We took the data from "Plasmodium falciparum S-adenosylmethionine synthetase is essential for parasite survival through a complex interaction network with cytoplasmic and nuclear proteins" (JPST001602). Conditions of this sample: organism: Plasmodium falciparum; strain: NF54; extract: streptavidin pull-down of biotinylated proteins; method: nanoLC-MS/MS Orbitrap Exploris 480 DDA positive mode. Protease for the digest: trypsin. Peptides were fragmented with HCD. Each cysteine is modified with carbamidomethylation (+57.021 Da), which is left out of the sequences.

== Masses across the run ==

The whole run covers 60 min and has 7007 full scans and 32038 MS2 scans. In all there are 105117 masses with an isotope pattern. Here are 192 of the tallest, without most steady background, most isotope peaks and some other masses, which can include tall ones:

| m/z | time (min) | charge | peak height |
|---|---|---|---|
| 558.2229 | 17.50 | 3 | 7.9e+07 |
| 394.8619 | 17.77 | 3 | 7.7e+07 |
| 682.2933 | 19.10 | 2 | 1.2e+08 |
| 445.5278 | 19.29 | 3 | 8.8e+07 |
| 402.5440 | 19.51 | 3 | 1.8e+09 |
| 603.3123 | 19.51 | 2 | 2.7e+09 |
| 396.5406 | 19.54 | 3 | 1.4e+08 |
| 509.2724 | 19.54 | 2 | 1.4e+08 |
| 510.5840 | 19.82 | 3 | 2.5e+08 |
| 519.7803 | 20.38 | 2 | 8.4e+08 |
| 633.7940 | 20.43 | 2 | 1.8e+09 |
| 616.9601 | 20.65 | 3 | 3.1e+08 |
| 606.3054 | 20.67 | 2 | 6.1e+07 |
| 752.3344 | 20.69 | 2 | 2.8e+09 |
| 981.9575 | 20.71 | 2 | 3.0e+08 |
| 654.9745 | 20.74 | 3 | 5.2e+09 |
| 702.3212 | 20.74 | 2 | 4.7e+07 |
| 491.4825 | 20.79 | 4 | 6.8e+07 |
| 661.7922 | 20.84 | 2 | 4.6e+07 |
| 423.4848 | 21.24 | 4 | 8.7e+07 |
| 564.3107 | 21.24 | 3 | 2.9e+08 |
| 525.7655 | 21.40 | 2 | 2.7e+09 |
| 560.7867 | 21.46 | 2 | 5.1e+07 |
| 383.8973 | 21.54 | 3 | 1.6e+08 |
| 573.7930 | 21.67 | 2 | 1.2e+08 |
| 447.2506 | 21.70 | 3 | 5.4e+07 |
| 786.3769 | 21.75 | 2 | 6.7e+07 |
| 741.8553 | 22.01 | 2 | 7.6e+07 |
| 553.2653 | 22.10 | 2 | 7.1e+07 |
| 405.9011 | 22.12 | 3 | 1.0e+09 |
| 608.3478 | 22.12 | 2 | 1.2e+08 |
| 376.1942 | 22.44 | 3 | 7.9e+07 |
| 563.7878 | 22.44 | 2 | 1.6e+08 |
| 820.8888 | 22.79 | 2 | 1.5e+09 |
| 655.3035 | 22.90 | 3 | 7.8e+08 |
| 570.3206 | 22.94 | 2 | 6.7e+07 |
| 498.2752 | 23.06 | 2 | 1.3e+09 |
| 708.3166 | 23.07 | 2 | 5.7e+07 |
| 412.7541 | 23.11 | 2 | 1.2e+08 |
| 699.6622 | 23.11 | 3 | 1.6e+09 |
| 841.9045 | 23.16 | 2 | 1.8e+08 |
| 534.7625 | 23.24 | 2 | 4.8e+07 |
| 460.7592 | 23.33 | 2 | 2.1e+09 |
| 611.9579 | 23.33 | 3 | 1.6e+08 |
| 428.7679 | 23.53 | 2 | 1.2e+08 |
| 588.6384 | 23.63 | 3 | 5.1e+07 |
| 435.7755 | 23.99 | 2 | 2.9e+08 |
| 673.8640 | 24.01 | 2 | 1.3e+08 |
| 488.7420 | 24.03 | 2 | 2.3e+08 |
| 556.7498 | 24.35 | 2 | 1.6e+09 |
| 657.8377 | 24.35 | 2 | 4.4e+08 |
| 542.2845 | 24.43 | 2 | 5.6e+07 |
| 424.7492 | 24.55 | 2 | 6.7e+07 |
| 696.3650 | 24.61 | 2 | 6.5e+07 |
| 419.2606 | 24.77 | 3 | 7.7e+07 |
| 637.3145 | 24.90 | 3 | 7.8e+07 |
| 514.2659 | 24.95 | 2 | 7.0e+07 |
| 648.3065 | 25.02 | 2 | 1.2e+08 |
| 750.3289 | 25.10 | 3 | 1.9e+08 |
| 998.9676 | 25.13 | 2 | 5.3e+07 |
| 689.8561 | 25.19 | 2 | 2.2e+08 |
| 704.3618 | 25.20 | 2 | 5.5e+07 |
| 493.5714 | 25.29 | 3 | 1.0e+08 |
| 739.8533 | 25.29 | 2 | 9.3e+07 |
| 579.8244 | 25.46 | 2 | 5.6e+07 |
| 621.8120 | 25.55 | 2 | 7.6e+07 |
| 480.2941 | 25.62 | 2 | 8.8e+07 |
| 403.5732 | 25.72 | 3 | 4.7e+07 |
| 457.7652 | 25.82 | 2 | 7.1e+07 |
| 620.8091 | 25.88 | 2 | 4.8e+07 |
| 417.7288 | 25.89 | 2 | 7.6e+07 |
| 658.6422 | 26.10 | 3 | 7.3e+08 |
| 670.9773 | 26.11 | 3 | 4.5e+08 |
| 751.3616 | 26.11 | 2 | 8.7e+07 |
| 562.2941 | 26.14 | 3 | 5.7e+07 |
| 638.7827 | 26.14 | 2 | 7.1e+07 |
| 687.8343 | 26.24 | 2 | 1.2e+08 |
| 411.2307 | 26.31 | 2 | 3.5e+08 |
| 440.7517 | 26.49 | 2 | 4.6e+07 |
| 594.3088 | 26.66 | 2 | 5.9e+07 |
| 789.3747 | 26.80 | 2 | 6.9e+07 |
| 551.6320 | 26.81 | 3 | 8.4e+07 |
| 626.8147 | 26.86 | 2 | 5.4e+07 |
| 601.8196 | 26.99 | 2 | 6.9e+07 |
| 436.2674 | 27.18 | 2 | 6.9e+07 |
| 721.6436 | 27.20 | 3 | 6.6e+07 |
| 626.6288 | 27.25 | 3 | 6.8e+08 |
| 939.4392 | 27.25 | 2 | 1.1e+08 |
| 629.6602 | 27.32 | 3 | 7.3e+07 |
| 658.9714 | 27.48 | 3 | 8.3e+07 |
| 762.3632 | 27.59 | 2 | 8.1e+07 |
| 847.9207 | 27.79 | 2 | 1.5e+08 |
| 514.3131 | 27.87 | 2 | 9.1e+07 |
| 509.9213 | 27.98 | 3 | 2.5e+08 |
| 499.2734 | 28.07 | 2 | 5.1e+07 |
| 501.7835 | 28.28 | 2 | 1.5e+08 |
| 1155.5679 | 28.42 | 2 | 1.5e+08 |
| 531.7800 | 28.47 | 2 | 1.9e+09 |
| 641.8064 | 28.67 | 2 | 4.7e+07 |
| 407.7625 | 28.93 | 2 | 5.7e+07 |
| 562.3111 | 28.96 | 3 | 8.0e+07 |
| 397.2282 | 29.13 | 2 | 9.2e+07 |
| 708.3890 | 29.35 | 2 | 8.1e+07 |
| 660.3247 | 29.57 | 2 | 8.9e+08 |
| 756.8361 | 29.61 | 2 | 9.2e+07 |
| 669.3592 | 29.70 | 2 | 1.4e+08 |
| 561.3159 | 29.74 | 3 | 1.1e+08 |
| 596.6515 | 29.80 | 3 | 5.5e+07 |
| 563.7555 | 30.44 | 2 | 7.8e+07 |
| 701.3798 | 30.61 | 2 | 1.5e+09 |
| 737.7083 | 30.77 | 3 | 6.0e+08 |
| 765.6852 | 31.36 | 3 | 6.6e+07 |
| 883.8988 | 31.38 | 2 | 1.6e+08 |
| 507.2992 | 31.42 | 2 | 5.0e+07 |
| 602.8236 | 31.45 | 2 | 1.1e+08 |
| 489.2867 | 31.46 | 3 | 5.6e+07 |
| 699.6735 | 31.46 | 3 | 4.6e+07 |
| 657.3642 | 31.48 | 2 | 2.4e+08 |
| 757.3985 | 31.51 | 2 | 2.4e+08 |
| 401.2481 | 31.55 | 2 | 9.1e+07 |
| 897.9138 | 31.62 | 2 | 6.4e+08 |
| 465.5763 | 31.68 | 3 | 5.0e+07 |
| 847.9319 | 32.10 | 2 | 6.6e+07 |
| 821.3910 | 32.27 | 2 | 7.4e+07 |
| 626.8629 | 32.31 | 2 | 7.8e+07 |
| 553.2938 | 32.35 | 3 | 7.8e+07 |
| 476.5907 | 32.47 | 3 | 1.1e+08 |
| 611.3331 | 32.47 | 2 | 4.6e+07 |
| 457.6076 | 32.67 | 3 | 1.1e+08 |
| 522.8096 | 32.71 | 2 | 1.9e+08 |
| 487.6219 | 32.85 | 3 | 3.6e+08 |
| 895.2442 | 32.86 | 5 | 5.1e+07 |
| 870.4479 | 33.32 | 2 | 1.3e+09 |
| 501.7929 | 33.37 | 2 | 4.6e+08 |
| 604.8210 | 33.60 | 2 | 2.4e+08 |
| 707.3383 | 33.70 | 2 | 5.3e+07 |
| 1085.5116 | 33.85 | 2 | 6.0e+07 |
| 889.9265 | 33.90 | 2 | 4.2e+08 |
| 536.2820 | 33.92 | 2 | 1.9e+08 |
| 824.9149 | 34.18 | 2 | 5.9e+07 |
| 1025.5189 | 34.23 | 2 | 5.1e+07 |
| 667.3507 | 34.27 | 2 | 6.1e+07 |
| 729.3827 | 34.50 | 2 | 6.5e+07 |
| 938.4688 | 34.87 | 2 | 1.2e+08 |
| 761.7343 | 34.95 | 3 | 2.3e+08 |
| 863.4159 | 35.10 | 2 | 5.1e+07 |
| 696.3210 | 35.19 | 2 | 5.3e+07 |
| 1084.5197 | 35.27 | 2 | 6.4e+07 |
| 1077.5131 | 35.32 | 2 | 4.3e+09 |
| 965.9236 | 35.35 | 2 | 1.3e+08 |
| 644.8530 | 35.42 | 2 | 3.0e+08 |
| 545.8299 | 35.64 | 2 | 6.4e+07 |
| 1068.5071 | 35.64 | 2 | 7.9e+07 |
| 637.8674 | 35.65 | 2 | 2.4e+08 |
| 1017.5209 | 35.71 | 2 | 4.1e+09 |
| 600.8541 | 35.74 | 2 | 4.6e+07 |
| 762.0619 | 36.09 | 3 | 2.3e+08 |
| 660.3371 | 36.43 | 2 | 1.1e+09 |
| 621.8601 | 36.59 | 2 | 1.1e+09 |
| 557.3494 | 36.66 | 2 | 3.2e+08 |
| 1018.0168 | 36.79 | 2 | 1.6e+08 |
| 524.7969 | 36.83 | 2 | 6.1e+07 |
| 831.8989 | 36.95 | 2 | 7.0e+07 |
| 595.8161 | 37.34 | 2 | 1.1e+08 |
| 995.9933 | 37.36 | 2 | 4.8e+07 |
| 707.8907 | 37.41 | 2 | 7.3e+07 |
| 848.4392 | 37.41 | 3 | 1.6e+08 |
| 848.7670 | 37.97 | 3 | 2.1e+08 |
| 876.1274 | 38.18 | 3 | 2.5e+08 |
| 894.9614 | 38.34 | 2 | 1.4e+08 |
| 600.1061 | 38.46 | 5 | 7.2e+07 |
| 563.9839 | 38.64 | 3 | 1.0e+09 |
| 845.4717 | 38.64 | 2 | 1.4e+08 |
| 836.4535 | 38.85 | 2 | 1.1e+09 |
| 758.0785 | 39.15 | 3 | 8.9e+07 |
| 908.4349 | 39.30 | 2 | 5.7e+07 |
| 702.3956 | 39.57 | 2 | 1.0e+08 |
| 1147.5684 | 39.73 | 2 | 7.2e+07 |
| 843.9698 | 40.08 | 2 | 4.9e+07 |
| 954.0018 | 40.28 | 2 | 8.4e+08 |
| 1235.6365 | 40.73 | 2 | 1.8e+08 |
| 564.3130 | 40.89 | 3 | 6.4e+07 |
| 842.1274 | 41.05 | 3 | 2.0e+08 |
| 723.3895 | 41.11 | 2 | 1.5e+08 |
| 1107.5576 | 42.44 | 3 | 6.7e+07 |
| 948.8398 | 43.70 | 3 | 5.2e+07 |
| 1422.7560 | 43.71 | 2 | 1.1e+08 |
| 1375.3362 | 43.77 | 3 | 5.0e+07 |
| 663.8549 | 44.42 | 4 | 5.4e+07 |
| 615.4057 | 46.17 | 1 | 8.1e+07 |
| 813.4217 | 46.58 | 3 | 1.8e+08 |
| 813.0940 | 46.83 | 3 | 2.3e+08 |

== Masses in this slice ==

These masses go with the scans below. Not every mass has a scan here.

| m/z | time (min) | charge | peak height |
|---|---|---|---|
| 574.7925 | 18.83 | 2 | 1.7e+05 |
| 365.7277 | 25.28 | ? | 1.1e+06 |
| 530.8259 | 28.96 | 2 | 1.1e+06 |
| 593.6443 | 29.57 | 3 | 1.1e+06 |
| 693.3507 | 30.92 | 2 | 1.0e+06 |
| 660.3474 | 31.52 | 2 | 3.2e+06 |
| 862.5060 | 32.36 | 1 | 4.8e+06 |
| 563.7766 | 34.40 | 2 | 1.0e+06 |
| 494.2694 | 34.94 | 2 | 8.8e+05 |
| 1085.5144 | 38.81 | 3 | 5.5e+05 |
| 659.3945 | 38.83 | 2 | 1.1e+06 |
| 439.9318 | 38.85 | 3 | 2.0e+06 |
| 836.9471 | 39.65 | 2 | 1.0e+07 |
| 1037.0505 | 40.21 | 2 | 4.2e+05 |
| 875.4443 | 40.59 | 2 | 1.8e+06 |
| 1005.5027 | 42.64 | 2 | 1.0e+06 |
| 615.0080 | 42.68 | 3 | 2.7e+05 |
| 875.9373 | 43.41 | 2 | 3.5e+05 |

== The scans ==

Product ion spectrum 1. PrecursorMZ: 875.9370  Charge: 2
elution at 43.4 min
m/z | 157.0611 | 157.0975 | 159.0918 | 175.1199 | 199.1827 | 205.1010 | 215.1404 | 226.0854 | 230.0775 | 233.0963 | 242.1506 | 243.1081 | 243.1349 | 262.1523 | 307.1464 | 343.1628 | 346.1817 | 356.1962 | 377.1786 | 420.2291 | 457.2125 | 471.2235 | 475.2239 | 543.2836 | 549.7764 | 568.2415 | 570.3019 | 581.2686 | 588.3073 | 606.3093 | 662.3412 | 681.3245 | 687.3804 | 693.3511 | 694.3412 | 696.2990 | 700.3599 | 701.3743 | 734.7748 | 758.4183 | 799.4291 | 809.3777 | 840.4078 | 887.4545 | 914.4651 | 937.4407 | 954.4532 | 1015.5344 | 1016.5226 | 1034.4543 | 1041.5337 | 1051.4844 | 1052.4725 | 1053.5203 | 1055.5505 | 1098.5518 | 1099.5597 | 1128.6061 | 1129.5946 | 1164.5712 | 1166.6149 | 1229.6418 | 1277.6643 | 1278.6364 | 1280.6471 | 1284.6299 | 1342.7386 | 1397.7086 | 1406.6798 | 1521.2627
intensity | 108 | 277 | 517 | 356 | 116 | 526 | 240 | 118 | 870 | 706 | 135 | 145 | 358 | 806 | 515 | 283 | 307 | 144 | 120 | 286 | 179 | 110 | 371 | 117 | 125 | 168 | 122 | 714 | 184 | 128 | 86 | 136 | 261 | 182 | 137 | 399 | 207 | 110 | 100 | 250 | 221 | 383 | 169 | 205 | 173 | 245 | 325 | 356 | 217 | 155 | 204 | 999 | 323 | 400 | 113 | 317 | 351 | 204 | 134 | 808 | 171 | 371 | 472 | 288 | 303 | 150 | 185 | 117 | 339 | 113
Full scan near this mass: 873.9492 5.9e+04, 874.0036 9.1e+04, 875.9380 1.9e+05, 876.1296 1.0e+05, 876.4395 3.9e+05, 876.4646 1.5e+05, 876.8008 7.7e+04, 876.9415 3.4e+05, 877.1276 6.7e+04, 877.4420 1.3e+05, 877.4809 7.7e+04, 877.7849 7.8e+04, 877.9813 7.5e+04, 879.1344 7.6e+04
Peak assignments: {"y2": 307.1464, "y3": 420.2291, "y4": 606.3093, "y5": 693.3511, "y6": 840.4078, "y7": 954.4532, "y8": 1053.5203, "y9": 1166.6149, "y10": 1280.6471, "b2": 230.0775, "b3": 343.1628, "b4": 471.2235, "y7-NH3": 937.4407, "b5-NH3": 568.2415, "b6-NH3": 681.3245, "int. LQN": 356.1962, "imm(W)": 159.0918}
First choice: NN[Deamidated]LQNLVNFSWICK
Conf.: 0.65
Not ruled out: N[Deamidated]NLQNLVNFSWICK - 0.30
The fragments leave the site open.

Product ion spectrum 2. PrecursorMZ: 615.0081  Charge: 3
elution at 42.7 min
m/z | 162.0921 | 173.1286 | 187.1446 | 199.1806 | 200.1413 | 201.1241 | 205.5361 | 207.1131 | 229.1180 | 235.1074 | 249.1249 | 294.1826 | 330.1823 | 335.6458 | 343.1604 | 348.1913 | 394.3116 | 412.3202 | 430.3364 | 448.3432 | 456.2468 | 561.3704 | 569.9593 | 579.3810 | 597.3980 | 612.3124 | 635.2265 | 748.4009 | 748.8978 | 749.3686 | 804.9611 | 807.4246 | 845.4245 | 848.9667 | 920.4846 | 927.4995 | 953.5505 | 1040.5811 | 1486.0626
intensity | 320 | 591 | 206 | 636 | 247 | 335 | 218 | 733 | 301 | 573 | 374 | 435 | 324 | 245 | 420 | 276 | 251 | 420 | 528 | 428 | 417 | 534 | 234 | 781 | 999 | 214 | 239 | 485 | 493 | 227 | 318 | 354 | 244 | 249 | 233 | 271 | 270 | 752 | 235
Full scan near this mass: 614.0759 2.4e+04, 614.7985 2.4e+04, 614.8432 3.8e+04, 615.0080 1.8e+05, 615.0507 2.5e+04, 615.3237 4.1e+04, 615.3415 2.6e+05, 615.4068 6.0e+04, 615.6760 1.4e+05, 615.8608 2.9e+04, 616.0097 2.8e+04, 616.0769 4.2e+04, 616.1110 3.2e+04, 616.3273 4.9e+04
Peak assignments: {"y2": 294.1826, "y7": 927.4995, "y8": 1040.5811, "y12++": 748.4009, "y13++": 804.9611, "b2": 235.1074, "b3": 348.1913, "b14++": 848.9667, "b3-H2O": 330.1823, "a2": 207.1131, "int. LDN": 343.1604, "int. ILDN": 456.2468, "y12++ 13C": 748.8978}
First choice: FSILDNIIDKNYIFK
Conf.: 0.90
Not ruled out: none

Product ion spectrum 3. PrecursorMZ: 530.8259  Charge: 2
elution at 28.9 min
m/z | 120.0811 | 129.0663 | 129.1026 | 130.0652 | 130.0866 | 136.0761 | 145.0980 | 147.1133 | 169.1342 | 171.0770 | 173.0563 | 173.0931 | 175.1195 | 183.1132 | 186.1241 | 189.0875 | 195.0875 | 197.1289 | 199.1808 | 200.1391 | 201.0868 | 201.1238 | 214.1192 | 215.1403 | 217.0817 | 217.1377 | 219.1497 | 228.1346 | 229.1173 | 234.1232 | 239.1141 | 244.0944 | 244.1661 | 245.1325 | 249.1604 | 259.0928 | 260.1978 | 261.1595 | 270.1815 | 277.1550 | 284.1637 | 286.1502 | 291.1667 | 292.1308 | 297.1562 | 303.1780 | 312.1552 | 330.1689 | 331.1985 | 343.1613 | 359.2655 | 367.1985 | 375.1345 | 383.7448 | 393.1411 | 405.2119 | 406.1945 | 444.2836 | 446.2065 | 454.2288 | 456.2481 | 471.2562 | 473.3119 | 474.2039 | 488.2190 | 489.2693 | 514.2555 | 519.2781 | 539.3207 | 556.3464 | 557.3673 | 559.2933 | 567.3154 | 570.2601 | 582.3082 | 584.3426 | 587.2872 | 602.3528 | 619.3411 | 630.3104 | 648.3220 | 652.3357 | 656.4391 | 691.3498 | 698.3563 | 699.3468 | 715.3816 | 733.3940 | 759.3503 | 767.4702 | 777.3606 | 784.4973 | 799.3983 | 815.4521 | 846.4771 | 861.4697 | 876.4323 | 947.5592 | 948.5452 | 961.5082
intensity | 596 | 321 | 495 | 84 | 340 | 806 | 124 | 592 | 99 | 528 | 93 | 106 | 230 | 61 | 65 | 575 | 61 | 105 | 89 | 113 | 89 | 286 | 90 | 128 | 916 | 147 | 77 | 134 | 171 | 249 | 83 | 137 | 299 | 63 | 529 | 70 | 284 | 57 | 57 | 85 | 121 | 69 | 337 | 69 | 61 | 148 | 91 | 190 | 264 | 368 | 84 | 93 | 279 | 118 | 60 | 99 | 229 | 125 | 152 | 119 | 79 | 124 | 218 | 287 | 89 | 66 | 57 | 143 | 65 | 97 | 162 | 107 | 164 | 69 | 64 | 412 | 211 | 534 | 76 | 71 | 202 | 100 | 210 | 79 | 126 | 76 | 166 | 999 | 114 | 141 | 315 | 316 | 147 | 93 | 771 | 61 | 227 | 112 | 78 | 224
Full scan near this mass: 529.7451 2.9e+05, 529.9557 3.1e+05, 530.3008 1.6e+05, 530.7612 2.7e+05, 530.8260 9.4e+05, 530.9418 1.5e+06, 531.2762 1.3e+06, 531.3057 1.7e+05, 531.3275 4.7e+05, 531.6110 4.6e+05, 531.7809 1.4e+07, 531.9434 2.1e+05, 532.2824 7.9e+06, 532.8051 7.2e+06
Peak assignments: {"y1": 147.1133, "y2": 244.1661, "y3": 331.1985, "y4": 444.2836, "y5": 557.3673, "y6": 656.4391, "y7": 784.4973, "y8": 947.5592, "b2": 277.1550, "b3": 405.2119, "y1-H2O": 129.1026, "y1-NH3": 130.0866, "y5-H2O++": 270.1815, "y7-NH3": 767.4702, "y7-H2O++": 383.7448, "a2": 249.1604, "imm(Y)": 136.0761}
First choice: LYQVILSPK
Conf.: 0.99
Not ruled out: none
Probable co-eluting peptide: KIDNLMVEELDGSK [z=3] - y3 291.1667, y4 406.1945, b4 471.2562, y5 519.2781, b5 584.3426, y6 648.3220, b6 715.3816, y7 777.3606, y8 876.4323

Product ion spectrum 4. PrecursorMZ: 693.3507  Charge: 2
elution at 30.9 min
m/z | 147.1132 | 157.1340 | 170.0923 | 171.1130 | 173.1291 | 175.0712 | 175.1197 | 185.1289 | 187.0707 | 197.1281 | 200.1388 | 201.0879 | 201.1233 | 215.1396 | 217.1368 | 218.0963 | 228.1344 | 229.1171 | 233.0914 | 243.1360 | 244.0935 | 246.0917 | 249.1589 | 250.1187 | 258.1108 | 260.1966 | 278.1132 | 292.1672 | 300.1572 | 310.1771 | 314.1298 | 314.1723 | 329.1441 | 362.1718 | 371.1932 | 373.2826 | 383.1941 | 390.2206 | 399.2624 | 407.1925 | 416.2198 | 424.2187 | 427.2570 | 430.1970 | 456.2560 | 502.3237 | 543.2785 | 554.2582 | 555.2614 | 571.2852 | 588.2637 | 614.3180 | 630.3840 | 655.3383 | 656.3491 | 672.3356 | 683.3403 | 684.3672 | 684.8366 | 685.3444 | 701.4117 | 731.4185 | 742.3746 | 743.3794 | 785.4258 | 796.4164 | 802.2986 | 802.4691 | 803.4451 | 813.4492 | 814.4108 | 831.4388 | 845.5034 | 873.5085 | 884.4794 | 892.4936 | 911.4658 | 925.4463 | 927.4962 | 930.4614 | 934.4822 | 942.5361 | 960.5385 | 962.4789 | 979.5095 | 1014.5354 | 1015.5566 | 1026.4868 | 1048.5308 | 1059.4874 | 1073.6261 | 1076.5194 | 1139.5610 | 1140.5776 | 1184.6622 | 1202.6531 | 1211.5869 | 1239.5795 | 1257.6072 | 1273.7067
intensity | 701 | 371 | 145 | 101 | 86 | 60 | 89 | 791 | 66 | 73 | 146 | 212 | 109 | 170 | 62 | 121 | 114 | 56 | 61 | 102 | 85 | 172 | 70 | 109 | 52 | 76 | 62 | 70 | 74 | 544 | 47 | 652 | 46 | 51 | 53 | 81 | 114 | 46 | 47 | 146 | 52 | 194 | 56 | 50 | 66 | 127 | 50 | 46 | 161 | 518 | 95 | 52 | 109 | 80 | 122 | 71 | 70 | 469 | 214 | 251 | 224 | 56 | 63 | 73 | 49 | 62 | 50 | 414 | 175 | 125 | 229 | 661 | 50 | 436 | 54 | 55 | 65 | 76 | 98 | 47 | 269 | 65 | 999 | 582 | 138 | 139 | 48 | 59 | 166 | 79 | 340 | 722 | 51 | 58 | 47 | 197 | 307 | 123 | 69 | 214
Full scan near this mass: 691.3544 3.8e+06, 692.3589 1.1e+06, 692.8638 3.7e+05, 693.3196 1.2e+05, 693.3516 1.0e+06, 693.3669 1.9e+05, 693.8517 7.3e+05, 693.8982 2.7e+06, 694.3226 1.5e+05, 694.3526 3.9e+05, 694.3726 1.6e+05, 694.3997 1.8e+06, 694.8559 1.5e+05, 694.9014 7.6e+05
Peak assignments: {"y1": 147.1132, "y2": 310.1771, "y3": 424.2187, "y4": 555.2614, "b4": 456.2560, "b5": 571.2852, "b6": 684.3672, "b7": 831.4388, "b7++": 416.2198, "b8": 962.4789, "b9": 1076.5194, "b10": 1239.5795, "y2-H2O": 292.1672, "y3-NH3": 407.1925, "y8-NH3": 1026.4868, "y10-H2O": 1211.5869, "b5-NH3": 554.2582, "b7-NH3": 814.4108, "b9-NH3": 1059.4874, "a7": 803.4451, "a8": 934.4822, "a9": 1048.5308, "p-NH3++": 684.8366, "int. EGI": 300.1572, "p-NH3++ 13C": 685.3444}
First choice: REGIDLFMNYK
Conf.: 0.99
Not ruled out: none
Probable co-eluting peptide: IAELSATAQEIIK [z=2] - b2 185.1289, y2 260.1966, b3 314.1723, y3 373.2826, b4 427.2570, y4 502.3237, y5 630.3840, y7 802.4691, y8 873.5085, y9 960.5385, y10 1073.6261, y12 1273.7067

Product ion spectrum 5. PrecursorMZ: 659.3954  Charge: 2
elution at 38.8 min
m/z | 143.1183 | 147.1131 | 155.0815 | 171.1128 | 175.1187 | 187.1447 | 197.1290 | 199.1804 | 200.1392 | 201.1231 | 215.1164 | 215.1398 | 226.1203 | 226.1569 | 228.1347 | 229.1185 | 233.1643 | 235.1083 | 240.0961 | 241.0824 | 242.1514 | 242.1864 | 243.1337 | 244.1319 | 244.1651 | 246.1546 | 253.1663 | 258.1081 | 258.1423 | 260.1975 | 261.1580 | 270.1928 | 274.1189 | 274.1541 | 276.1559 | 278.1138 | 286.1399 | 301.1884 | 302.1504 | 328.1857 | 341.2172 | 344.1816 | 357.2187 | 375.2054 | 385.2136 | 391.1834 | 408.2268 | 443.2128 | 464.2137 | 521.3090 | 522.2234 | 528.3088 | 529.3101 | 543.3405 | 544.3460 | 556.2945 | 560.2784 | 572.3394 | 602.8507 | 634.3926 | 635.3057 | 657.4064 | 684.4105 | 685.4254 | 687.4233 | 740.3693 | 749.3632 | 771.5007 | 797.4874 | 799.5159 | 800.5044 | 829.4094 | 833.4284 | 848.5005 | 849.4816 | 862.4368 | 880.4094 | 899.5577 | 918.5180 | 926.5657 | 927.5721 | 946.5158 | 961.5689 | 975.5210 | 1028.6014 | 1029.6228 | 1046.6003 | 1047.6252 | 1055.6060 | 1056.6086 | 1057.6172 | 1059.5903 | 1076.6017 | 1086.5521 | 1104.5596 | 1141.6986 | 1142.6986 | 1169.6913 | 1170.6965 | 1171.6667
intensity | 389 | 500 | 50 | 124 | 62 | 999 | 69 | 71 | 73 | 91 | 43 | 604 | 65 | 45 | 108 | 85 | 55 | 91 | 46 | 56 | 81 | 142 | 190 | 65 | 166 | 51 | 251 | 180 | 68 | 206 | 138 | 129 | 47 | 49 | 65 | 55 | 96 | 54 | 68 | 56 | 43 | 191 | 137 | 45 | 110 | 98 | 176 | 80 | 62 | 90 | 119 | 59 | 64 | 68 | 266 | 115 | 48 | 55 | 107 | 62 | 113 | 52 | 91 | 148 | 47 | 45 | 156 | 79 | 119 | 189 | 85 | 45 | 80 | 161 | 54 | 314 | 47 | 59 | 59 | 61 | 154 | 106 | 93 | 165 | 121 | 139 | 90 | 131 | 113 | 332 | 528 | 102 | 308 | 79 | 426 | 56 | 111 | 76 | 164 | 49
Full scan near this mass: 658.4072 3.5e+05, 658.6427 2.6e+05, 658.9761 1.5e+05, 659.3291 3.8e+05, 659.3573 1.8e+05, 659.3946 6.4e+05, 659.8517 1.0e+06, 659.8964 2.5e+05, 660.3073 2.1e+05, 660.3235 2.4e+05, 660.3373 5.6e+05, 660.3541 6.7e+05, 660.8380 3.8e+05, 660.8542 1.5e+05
Peak assignments: {"y1": 147.1131, "y2": 261.1580, "y3": 408.2268, "y4": 521.3090, "y5": 634.3926, "y7": 848.5005, "y8": 961.5689, "y9": 1076.6017, "y10++": 602.8507, "b2": 242.1864, "b3": 357.2187, "b7": 797.4874, "b9": 1057.6172, "b9++": 529.3101, "b10": 1171.6667, "y2-NH3": 244.1319, "y9-NH3": 1059.5903, "int. DIV": 328.1857, "int. IFN": 375.2054, "int. DIVD": 443.2128}
First choice: LKDIVDIIFNK
Conf.: 0.99
Not ruled out: none
Probable co-eluting peptide: TLEILNLMDEK [z=2] - b2 215.1398, y2 276.1559, b3 344.1816, y3 391.1834, y4 522.2234, y5 635.3057, y7 862.4368, y8 975.5210, y9 1104.5596

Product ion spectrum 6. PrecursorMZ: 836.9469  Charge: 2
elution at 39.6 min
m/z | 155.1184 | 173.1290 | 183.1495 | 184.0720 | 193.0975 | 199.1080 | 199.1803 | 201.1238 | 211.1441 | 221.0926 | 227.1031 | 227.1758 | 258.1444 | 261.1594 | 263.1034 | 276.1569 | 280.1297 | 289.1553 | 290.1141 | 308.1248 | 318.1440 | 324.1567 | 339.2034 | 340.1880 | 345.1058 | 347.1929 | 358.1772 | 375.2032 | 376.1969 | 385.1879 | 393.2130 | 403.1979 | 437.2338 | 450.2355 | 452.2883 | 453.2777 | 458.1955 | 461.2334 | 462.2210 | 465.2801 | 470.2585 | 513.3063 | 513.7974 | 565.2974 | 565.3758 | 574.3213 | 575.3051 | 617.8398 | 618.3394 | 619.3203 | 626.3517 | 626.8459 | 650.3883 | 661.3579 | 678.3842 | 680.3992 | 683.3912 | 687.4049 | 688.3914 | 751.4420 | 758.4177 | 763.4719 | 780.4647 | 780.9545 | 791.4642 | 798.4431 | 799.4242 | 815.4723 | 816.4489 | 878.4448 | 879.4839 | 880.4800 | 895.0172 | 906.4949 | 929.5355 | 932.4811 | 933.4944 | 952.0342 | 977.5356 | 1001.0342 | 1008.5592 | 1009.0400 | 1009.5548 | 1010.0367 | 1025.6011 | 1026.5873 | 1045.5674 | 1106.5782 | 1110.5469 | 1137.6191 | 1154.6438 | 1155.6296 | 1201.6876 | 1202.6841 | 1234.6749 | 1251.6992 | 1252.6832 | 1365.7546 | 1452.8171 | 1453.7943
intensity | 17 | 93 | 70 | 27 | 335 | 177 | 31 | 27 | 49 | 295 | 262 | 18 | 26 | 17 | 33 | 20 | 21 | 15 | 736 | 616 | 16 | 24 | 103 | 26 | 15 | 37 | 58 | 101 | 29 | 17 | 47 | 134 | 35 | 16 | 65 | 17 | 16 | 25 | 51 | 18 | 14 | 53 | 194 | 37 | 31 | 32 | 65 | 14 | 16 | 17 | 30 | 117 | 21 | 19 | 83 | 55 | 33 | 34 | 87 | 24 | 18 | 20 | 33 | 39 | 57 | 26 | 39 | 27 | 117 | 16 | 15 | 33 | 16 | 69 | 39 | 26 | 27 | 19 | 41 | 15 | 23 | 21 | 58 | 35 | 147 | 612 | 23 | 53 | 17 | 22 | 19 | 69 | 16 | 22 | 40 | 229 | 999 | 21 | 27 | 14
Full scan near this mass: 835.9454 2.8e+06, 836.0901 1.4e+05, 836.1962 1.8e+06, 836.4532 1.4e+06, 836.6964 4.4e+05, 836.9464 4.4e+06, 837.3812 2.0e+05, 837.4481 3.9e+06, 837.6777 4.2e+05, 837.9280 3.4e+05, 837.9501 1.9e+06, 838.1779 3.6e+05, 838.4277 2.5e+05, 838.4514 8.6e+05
Peak assignments: -
First choice: unidentified

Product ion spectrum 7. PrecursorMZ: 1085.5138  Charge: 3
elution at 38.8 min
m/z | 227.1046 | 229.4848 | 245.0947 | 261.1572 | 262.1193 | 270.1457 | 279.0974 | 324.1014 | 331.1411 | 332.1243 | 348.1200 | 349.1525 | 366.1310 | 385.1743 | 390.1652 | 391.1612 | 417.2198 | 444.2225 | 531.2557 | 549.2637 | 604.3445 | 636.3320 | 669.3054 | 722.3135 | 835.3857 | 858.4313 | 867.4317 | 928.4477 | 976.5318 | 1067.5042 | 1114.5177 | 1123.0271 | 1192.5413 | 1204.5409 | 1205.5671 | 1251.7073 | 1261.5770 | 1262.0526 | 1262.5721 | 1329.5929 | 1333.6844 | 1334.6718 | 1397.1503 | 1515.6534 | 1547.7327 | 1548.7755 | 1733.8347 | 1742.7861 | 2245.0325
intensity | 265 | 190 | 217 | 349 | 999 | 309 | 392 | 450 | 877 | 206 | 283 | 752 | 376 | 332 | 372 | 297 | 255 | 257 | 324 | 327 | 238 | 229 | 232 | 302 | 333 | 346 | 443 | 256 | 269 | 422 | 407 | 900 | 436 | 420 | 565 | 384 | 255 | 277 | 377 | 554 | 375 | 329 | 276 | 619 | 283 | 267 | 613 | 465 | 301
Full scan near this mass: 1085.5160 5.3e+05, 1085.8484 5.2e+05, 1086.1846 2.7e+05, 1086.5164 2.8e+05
Peak assignments: {"y2": 261.1572, "y6": 722.3135, "y7": 835.3857, "y10": 1192.5413, "y11": 1329.5929, "y12": 1515.6534, "y14": 1742.7861, "y15++": 928.4477, "y18": 2245.0325, "y18++": 1123.0271, "y19++": 1204.5409, "y20++": 1261.5770, "y23++": 1397.1503, "b2": 262.1193, "b3": 349.1525, "b5": 549.2637, "y18-NH3++": 1114.5177, "b2-NH3": 245.0947, "b3-H2O": 331.1411, "b3-NH3": 332.1243, "b4-H2O": 444.2225, "b5-H2O": 531.2557, "int. PE": 227.1046, "int. SEM": 348.1200, "int. YPE": 390.1652}
First choice: FNSISLANYPEYINIWHNENINSEMNK
Conf.: 0.99
Not ruled out: none

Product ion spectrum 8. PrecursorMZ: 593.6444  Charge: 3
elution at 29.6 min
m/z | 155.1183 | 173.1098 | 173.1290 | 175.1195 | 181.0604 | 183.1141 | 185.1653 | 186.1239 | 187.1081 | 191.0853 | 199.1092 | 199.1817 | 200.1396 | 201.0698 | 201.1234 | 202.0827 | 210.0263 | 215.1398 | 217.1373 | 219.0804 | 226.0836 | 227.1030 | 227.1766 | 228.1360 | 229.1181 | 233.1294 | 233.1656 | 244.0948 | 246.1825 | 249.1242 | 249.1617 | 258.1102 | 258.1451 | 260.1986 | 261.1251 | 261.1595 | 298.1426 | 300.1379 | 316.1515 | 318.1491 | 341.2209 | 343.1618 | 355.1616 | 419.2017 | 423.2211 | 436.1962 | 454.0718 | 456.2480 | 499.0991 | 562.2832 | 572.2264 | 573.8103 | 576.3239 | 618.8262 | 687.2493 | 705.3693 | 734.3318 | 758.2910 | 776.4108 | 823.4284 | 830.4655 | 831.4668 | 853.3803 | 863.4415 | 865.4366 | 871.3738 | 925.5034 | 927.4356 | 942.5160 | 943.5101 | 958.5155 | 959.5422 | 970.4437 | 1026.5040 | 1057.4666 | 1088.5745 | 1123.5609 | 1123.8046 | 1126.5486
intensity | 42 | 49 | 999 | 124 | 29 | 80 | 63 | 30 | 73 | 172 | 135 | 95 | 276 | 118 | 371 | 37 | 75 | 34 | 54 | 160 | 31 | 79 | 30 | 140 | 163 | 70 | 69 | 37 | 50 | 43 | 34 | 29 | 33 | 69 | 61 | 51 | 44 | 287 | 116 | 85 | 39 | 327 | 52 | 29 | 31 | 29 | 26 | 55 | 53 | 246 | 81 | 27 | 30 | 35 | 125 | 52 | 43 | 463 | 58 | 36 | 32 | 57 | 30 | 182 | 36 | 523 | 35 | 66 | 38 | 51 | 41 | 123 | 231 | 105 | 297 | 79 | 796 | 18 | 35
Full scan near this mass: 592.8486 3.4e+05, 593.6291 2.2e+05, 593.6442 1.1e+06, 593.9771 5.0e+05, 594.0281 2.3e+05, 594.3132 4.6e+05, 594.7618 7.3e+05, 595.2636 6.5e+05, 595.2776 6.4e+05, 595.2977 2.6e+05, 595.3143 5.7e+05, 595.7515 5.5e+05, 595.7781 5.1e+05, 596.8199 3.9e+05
Peak assignments: {"y1": 175.1195, "y5": 705.3693, "y6": 776.4108, "y7": 863.4415, "y8": 1026.5040, "y9": 1123.5609, "y9++": 562.2832, "y10++": 618.8262, "b2": 201.1234, "b3": 316.1515, "y3-NH3++": 200.1396, "y7-H2O++": 423.2211, "b2-H2O": 183.1141, "b3-H2O": 298.1426, "a2": 173.1290, "int. LNI": 341.2209, "int. DLN": 343.1618, "int. DLNI": 456.2480}
First choice: TVDLNIPYSACELKR
Conf.: 0.99
Not ruled out: none

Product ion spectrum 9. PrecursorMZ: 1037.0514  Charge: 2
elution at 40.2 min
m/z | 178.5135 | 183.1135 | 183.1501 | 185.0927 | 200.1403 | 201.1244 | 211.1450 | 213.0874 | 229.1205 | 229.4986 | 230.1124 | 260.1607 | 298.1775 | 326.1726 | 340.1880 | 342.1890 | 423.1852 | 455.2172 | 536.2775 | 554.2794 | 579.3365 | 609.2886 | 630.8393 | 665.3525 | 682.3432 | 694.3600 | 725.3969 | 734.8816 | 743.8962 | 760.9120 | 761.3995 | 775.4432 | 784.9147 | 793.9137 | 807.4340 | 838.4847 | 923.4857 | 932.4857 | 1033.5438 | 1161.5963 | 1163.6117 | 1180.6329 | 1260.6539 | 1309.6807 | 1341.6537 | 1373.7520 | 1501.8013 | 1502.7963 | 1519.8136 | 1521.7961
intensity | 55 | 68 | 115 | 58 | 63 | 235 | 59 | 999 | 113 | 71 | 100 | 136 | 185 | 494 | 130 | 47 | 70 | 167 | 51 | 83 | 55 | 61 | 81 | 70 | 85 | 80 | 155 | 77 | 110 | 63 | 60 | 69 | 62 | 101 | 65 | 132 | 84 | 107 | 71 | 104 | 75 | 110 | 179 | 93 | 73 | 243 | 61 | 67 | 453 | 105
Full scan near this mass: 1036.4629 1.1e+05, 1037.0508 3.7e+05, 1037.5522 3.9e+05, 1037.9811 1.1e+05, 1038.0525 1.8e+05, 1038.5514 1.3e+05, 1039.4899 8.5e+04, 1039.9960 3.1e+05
Peak assignments: {"y2": 260.1607, "y6": 725.3969, "y7": 838.4847, "y10": 1180.6329, "y11": 1309.6807, "y13": 1519.8136, "b2": 229.1205, "b3": 326.1726, "b5": 554.2794, "b14++": 793.9137, "y10-NH3": 1163.6117, "y13-H2O": 1501.8013, "y13-NH3": 1502.7963, "b4-H2O": 423.1852, "b5-H2O": 536.2775, "b13-NH3++": 734.8816, "b14-H2O++": 784.9147, "a2": 201.1244, "a3": 298.1775, "int. LP-CO": 183.1501, "int. PD-CO": 185.0927, "int. LP": 211.1450, "int. PD": 213.0874, "int. TQ": 230.1124, "int. PLE": 340.1880, "int. PDLPLE": 665.3525, "int. PLENLD": 682.3432}
First choice: EVPDLPLENLDIHTQVLQ
Conf.: 0.99
Not ruled out: none

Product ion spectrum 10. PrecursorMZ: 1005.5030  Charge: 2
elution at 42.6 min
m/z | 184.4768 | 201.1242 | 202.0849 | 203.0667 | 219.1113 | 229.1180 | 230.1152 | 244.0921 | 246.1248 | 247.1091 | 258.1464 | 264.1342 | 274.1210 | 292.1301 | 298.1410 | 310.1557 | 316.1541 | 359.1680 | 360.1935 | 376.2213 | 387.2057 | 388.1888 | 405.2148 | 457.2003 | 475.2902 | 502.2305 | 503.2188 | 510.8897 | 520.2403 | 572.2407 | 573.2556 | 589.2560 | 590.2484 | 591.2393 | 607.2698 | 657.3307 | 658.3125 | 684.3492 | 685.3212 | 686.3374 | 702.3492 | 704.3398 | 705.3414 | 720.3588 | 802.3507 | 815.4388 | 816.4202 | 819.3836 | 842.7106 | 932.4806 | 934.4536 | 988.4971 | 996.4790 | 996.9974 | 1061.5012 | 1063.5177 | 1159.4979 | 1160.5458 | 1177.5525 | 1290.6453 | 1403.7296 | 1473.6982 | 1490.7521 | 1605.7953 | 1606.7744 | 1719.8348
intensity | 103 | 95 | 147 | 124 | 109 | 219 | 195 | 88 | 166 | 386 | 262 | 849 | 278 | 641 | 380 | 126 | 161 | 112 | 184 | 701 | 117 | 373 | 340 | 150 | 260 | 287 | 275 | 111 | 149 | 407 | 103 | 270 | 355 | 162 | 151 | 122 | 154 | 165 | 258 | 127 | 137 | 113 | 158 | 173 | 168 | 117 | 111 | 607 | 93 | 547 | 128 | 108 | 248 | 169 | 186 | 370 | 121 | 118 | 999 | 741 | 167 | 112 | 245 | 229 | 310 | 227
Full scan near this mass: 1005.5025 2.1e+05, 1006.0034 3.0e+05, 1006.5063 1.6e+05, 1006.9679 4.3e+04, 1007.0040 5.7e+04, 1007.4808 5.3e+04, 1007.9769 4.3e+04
Peak assignments: {"y3": 376.2213, "y4": 475.2902, "y6": 705.3414, "y7": 819.3836, "y8": 932.4806, "y9": 1063.5177, "y10": 1177.5525, "y11": 1290.6453, "y12": 1403.7296, "y13": 1490.7521, "y14": 1605.7953, "b2": 292.1301, "b3": 405.2148, "b4": 520.2403, "b5": 607.2698, "b6": 720.3588, "y2-NH3": 258.1464, "y7-NH3": 802.3507, "y10-NH3": 1160.5458, "b2-H2O": 274.1210, "b3-H2O": 387.2057, "b3-NH3": 388.1888, "b4-H2O": 502.2305, "b4-NH3": 503.2188, "b5-H2O": 589.2560, "b5-NH3": 590.2484, "b6-H2O": 702.3492, "b7-H2O": 815.4388, "b7-NH3": 816.4202, "b9-NH3": 1061.5012, "a2": 264.1342, "p-H2O++": 996.4790, "p-NH3++": 996.9974, "int. SL": 201.1242, "int. DS": 203.0667, "int. LD": 229.1180, "int. TQ": 230.1152, "int. LDS-H2O": 298.1410, "int. LDS": 316.1541}
First choice: QYLDSLINMINDDVTQK
Conf.: 0.99
Not ruled out: none

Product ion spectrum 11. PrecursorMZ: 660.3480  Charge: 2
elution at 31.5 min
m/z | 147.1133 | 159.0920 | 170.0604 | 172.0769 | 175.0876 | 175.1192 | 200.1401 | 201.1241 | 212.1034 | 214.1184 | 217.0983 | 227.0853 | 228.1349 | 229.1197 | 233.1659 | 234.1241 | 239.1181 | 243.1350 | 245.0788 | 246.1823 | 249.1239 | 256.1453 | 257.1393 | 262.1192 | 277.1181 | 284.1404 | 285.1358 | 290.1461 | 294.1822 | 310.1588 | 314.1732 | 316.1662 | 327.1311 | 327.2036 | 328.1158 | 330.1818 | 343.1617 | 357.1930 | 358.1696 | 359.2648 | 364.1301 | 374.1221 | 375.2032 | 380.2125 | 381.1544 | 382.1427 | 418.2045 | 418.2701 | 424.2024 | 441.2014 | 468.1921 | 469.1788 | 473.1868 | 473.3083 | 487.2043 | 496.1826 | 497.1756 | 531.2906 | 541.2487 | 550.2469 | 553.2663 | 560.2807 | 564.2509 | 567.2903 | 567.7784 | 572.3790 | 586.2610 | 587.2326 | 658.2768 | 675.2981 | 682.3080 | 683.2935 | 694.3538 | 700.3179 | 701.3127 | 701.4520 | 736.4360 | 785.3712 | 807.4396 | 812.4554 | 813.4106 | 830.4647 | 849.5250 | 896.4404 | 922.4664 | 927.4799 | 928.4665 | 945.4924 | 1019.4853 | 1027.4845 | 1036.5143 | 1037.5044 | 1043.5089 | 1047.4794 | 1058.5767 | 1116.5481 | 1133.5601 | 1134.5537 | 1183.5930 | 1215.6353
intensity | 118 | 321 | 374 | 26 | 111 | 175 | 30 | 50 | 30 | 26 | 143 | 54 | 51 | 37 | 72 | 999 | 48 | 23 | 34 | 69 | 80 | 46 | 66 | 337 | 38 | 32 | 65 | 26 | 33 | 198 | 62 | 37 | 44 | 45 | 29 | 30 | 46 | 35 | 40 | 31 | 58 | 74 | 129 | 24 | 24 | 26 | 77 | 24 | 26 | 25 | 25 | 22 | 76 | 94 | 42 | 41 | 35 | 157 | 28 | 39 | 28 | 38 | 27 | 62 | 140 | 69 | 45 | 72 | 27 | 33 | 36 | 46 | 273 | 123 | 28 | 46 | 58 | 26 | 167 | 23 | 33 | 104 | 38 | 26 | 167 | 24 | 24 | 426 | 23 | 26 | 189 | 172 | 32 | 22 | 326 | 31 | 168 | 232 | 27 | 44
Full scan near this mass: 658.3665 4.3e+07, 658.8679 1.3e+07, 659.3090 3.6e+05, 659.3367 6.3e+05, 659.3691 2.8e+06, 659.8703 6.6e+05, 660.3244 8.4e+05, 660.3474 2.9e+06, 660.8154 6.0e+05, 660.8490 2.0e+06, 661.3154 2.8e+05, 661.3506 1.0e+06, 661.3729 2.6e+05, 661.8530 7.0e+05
Peak assignments: {"y1": 147.1133, "y2": 246.1823, "y3": 359.2648, "y4": 473.3083, "y5": 572.3790, "y7": 830.4647, "y8": 945.4924, "y9": 1058.5767, "b2": 262.1192, "b3": 375.2032, "y7-H2O": 812.4554, "y8-H2O": 927.4799, "y8-NH3": 928.4665, "b3-H2O": 357.1930, "a2": 234.1241, "int. VNI": 327.2036, "int. EVN": 343.1617, "int. DEE": 374.1221, "int. DEEV": 473.1868, "int. IDEE": 487.2043}
First choice: NFIDEEVNIVK
Conf.: 0.99
Not ruled out: none
Probable co-eluting peptide: WPNDLYLQDR [z=2] - y1 175.1192, b2 284.1404, y2 290.1461, y3 418.2045, y4 531.2906, y5 694.3538, y6 807.4396, y7 922.4664, y8 1036.5143, y9 1133.5601

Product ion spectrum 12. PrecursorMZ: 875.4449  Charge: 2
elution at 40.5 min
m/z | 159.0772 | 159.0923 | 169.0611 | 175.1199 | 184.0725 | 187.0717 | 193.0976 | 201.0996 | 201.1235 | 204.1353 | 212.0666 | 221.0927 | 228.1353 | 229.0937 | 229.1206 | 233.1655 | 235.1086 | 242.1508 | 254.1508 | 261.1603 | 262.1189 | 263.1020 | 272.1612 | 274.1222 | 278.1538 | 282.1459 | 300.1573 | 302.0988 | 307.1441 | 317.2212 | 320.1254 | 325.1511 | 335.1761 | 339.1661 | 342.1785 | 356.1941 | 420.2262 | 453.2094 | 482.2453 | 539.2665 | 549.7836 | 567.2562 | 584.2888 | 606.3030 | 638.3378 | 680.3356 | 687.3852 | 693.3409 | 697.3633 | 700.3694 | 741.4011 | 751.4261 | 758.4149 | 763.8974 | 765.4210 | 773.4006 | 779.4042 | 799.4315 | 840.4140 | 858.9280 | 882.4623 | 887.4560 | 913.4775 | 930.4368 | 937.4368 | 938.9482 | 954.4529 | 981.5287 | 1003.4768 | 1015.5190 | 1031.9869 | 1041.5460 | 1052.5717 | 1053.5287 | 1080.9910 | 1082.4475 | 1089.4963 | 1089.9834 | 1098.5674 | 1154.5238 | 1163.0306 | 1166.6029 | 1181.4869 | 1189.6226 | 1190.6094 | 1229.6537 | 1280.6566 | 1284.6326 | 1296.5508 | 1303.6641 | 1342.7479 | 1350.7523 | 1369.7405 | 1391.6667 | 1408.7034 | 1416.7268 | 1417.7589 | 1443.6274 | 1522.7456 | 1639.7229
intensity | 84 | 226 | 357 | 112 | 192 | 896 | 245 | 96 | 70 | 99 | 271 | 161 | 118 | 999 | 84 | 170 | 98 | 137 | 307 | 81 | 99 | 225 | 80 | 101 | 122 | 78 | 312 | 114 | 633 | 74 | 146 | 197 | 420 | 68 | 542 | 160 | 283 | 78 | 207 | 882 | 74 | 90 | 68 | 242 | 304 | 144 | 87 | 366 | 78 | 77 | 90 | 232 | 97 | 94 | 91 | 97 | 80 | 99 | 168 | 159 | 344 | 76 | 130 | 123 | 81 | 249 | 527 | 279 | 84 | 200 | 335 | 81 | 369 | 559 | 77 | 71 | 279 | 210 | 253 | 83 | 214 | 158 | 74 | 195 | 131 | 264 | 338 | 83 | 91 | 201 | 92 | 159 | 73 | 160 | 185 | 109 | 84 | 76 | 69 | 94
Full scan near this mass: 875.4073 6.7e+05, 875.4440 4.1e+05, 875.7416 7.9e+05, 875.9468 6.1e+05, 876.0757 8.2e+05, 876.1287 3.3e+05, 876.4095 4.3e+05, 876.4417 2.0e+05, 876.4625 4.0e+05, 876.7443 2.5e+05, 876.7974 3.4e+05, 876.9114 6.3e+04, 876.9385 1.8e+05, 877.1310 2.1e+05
Peak assignments: {"y2": 307.1441, "y3": 420.2262, "y4": 606.3030, "y5": 693.3409, "y6": 840.4140, "y7": 954.4529, "y8": 1053.5287, "y9": 1166.6029, "y10": 1280.6566, "y11": 1408.7034, "b2": 229.0937, "b3": 342.1785, "b5": 584.2888, "b6": 697.3633, "y7-NH3": 937.4368, "y11-NH3": 1391.6667, "b2-NH3": 212.0666, "b3-NH3": 325.1511, "b4-NH3": 453.2094, "b5-NH3": 567.2562, "b6-NH3": 680.3356, "b7-NH3": 779.4042, "a2": 201.0996, "int. NLQ": 356.1941, "imm(W)": 159.0923}
First choice: NNLQNLVNFSWICK
Conf.: 0.99
Not ruled out: none
Probable co-eluting peptide: EGIFDGECGDQLNHAVMLVGFGMK [z=3] - b2 187.0717, y2 278.1538, b3 300.1573, y3 335.1761, y4 482.2453, y5 539.2665, y6 638.3378, y8 882.4623, y9 981.5287, y10 1052.5717, y11 1189.6226, y12 1303.6641

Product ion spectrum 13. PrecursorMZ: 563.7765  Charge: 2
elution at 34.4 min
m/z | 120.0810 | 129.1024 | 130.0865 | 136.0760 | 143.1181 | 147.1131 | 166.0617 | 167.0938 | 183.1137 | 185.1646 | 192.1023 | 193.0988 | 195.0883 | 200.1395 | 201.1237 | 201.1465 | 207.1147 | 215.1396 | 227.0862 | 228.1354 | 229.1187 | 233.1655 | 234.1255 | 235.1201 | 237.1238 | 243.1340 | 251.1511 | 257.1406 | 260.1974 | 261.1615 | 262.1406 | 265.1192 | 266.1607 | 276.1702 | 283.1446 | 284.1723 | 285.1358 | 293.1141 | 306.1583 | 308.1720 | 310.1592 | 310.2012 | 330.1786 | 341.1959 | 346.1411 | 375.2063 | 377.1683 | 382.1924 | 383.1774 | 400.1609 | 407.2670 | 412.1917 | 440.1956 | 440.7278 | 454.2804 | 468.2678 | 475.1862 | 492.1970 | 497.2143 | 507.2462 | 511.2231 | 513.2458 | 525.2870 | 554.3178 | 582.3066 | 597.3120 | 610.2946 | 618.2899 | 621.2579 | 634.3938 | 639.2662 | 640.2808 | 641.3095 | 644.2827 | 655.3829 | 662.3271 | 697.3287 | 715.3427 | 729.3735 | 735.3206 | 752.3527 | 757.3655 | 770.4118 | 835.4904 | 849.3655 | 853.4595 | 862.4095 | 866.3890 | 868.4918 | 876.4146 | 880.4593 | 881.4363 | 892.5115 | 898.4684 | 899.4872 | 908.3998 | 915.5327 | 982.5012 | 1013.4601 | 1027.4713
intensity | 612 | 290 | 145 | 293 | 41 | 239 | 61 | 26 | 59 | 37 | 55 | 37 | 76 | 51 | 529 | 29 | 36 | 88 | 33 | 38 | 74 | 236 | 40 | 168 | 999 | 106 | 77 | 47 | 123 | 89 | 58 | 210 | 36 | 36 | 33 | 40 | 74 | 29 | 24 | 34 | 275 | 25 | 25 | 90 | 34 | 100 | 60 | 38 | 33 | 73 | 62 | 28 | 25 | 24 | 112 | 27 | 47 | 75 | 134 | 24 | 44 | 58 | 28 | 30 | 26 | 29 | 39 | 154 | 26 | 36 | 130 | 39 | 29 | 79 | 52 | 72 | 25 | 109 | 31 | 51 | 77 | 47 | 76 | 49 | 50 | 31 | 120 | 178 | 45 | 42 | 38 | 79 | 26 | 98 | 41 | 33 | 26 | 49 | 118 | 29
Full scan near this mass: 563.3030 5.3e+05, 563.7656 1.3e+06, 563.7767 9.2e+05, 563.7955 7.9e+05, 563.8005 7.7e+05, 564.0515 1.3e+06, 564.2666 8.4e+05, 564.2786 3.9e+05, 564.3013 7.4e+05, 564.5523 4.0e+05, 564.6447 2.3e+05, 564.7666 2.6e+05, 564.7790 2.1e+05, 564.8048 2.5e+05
Peak assignments: {"y1": 147.1131, "y2": 262.1406, "y3": 377.1683, "y4": 492.1970, "y5": 639.2662, "y6": 752.3527, "y7": 866.3890, "y8": 1013.4601, "b2": 261.1615, "b3": 375.2063, "y1-H2O": 129.1024, "y1-NH3": 130.0865, "y5-H2O": 621.2579, "y6-NH3": 735.3206, "y7-NH3": 849.3655, "a2": 233.1655, "imm(F)": 120.0810}
First choice: IFNLFDDDK
Conf.: 0.99
Not ruled out: none

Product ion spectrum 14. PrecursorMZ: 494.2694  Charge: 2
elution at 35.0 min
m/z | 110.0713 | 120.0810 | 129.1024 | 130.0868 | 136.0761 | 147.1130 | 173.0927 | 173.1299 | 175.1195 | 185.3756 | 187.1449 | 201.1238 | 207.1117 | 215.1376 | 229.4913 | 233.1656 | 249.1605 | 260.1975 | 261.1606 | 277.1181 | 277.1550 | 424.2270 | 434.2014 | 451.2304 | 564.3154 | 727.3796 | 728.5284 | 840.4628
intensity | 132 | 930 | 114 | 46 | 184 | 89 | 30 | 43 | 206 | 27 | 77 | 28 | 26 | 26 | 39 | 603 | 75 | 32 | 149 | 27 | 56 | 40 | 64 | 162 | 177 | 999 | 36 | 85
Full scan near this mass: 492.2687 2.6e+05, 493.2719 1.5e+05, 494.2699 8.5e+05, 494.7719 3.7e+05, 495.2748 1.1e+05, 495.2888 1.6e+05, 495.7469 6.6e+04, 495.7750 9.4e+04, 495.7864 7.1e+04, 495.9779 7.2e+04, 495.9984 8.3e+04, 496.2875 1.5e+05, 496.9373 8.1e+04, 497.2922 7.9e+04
Peak assignments: {"y1": 175.1195, "y3": 451.2304, "y4": 564.3154, "y5": 727.3796, "y6": 840.4628, "b2": 261.1606, "b3": 424.2270, "y3-NH3": 434.2014, "a2": 233.1656, "int. IY-CO": 249.1605, "int. FE": 277.1181, "int. IY": 277.1550, "imm(F)": 120.0810, "imm(Y)": 136.0761}
First choice: FIYLFER
Conf.: 0.98
Not ruled out: none

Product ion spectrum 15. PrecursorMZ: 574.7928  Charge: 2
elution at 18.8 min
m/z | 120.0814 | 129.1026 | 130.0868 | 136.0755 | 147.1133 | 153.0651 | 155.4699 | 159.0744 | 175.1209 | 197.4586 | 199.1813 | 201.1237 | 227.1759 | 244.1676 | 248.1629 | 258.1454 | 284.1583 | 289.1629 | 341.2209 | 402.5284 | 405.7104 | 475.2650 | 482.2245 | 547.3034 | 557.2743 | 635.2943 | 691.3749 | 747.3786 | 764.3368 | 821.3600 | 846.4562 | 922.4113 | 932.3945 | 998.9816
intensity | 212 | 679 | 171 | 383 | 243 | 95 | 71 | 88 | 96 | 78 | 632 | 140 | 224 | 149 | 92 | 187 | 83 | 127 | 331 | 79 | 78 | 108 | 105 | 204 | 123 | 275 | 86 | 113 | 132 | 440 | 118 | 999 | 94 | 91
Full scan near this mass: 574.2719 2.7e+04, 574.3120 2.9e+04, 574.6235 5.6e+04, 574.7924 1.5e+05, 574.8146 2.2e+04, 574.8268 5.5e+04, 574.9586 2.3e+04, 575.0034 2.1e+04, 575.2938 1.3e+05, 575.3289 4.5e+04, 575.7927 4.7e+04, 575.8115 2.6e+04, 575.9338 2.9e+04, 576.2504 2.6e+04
Peak assignments: {"y1": 175.1209, "y2": 289.1629, "y4": 475.2650, "y5": 635.2943, "y6": 764.3368, "y7": 821.3600, "y8": 922.4113, "b2": 227.1759, "a2": 199.1813}
First choice: LLTGECSVNR
Conf.: 0.99
Not ruled out: none

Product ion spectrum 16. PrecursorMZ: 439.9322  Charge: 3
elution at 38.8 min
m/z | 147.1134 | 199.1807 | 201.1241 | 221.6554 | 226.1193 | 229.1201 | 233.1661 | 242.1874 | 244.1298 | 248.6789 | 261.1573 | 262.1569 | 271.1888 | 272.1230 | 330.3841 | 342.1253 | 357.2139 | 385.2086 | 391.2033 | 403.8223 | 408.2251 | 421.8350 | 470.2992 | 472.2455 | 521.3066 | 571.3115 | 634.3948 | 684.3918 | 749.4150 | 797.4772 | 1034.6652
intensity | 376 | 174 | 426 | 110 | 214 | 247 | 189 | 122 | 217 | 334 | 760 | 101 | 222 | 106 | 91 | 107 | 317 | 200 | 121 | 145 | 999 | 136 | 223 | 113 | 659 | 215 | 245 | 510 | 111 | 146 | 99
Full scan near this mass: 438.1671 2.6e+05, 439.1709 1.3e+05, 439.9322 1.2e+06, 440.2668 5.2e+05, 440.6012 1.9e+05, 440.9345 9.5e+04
The same neutral mass as scan 5, at another charge and at about the same time. The peaks in common include that scan's b2, b3, b7, y1, y2, y3, y4 and y5.
Peak assignments: {"y1": 147.1134, "y2": 261.1573, "y3": 408.2251, "y4": 521.3066, "y5": 634.3948, "y6": 749.4150, "b2": 242.1874, "b3": 357.2139, "b4": 470.2992, "b6": 684.3918, "b7": 797.4772, "y2-NH3": 244.1298, "y3-NH3": 391.2033, "int. DI-CO": 201.1241, "int. DI": 229.1201}
First choice: LKDIVDIIFNK
Conf.: 0.99
Not ruled out: none

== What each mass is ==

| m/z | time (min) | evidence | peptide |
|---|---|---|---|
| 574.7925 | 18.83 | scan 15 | LLTGECSVNR |
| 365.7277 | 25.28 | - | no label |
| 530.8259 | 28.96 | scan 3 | LYQVILSPK |
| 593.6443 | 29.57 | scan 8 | TVDLNIPYSACELKR |
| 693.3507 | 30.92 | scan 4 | REGIDLFMNYK |
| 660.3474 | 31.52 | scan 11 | NFIDEEVNIVK |
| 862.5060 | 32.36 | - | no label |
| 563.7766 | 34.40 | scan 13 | IFNLFDDDK |
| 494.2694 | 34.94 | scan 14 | FIYLFER |
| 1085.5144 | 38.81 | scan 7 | FNSISLANYPEYINIWHNENINSEMNK |
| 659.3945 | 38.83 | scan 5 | LKDIVDIIFNK |
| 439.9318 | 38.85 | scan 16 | LKDIVDIIFNK |
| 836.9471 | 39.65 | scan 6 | no label |
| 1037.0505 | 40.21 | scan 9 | EVPDLPLENLDIHTQVLQ |
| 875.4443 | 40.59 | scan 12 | NNLQNLVNFSWICK |
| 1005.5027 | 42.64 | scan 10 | QYLDSLINMINDDVTQK |
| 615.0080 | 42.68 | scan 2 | FSILDNIIDKNYIFK |
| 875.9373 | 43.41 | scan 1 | NN[Deamidated]LQNLVNFSWICK (site uncertain) |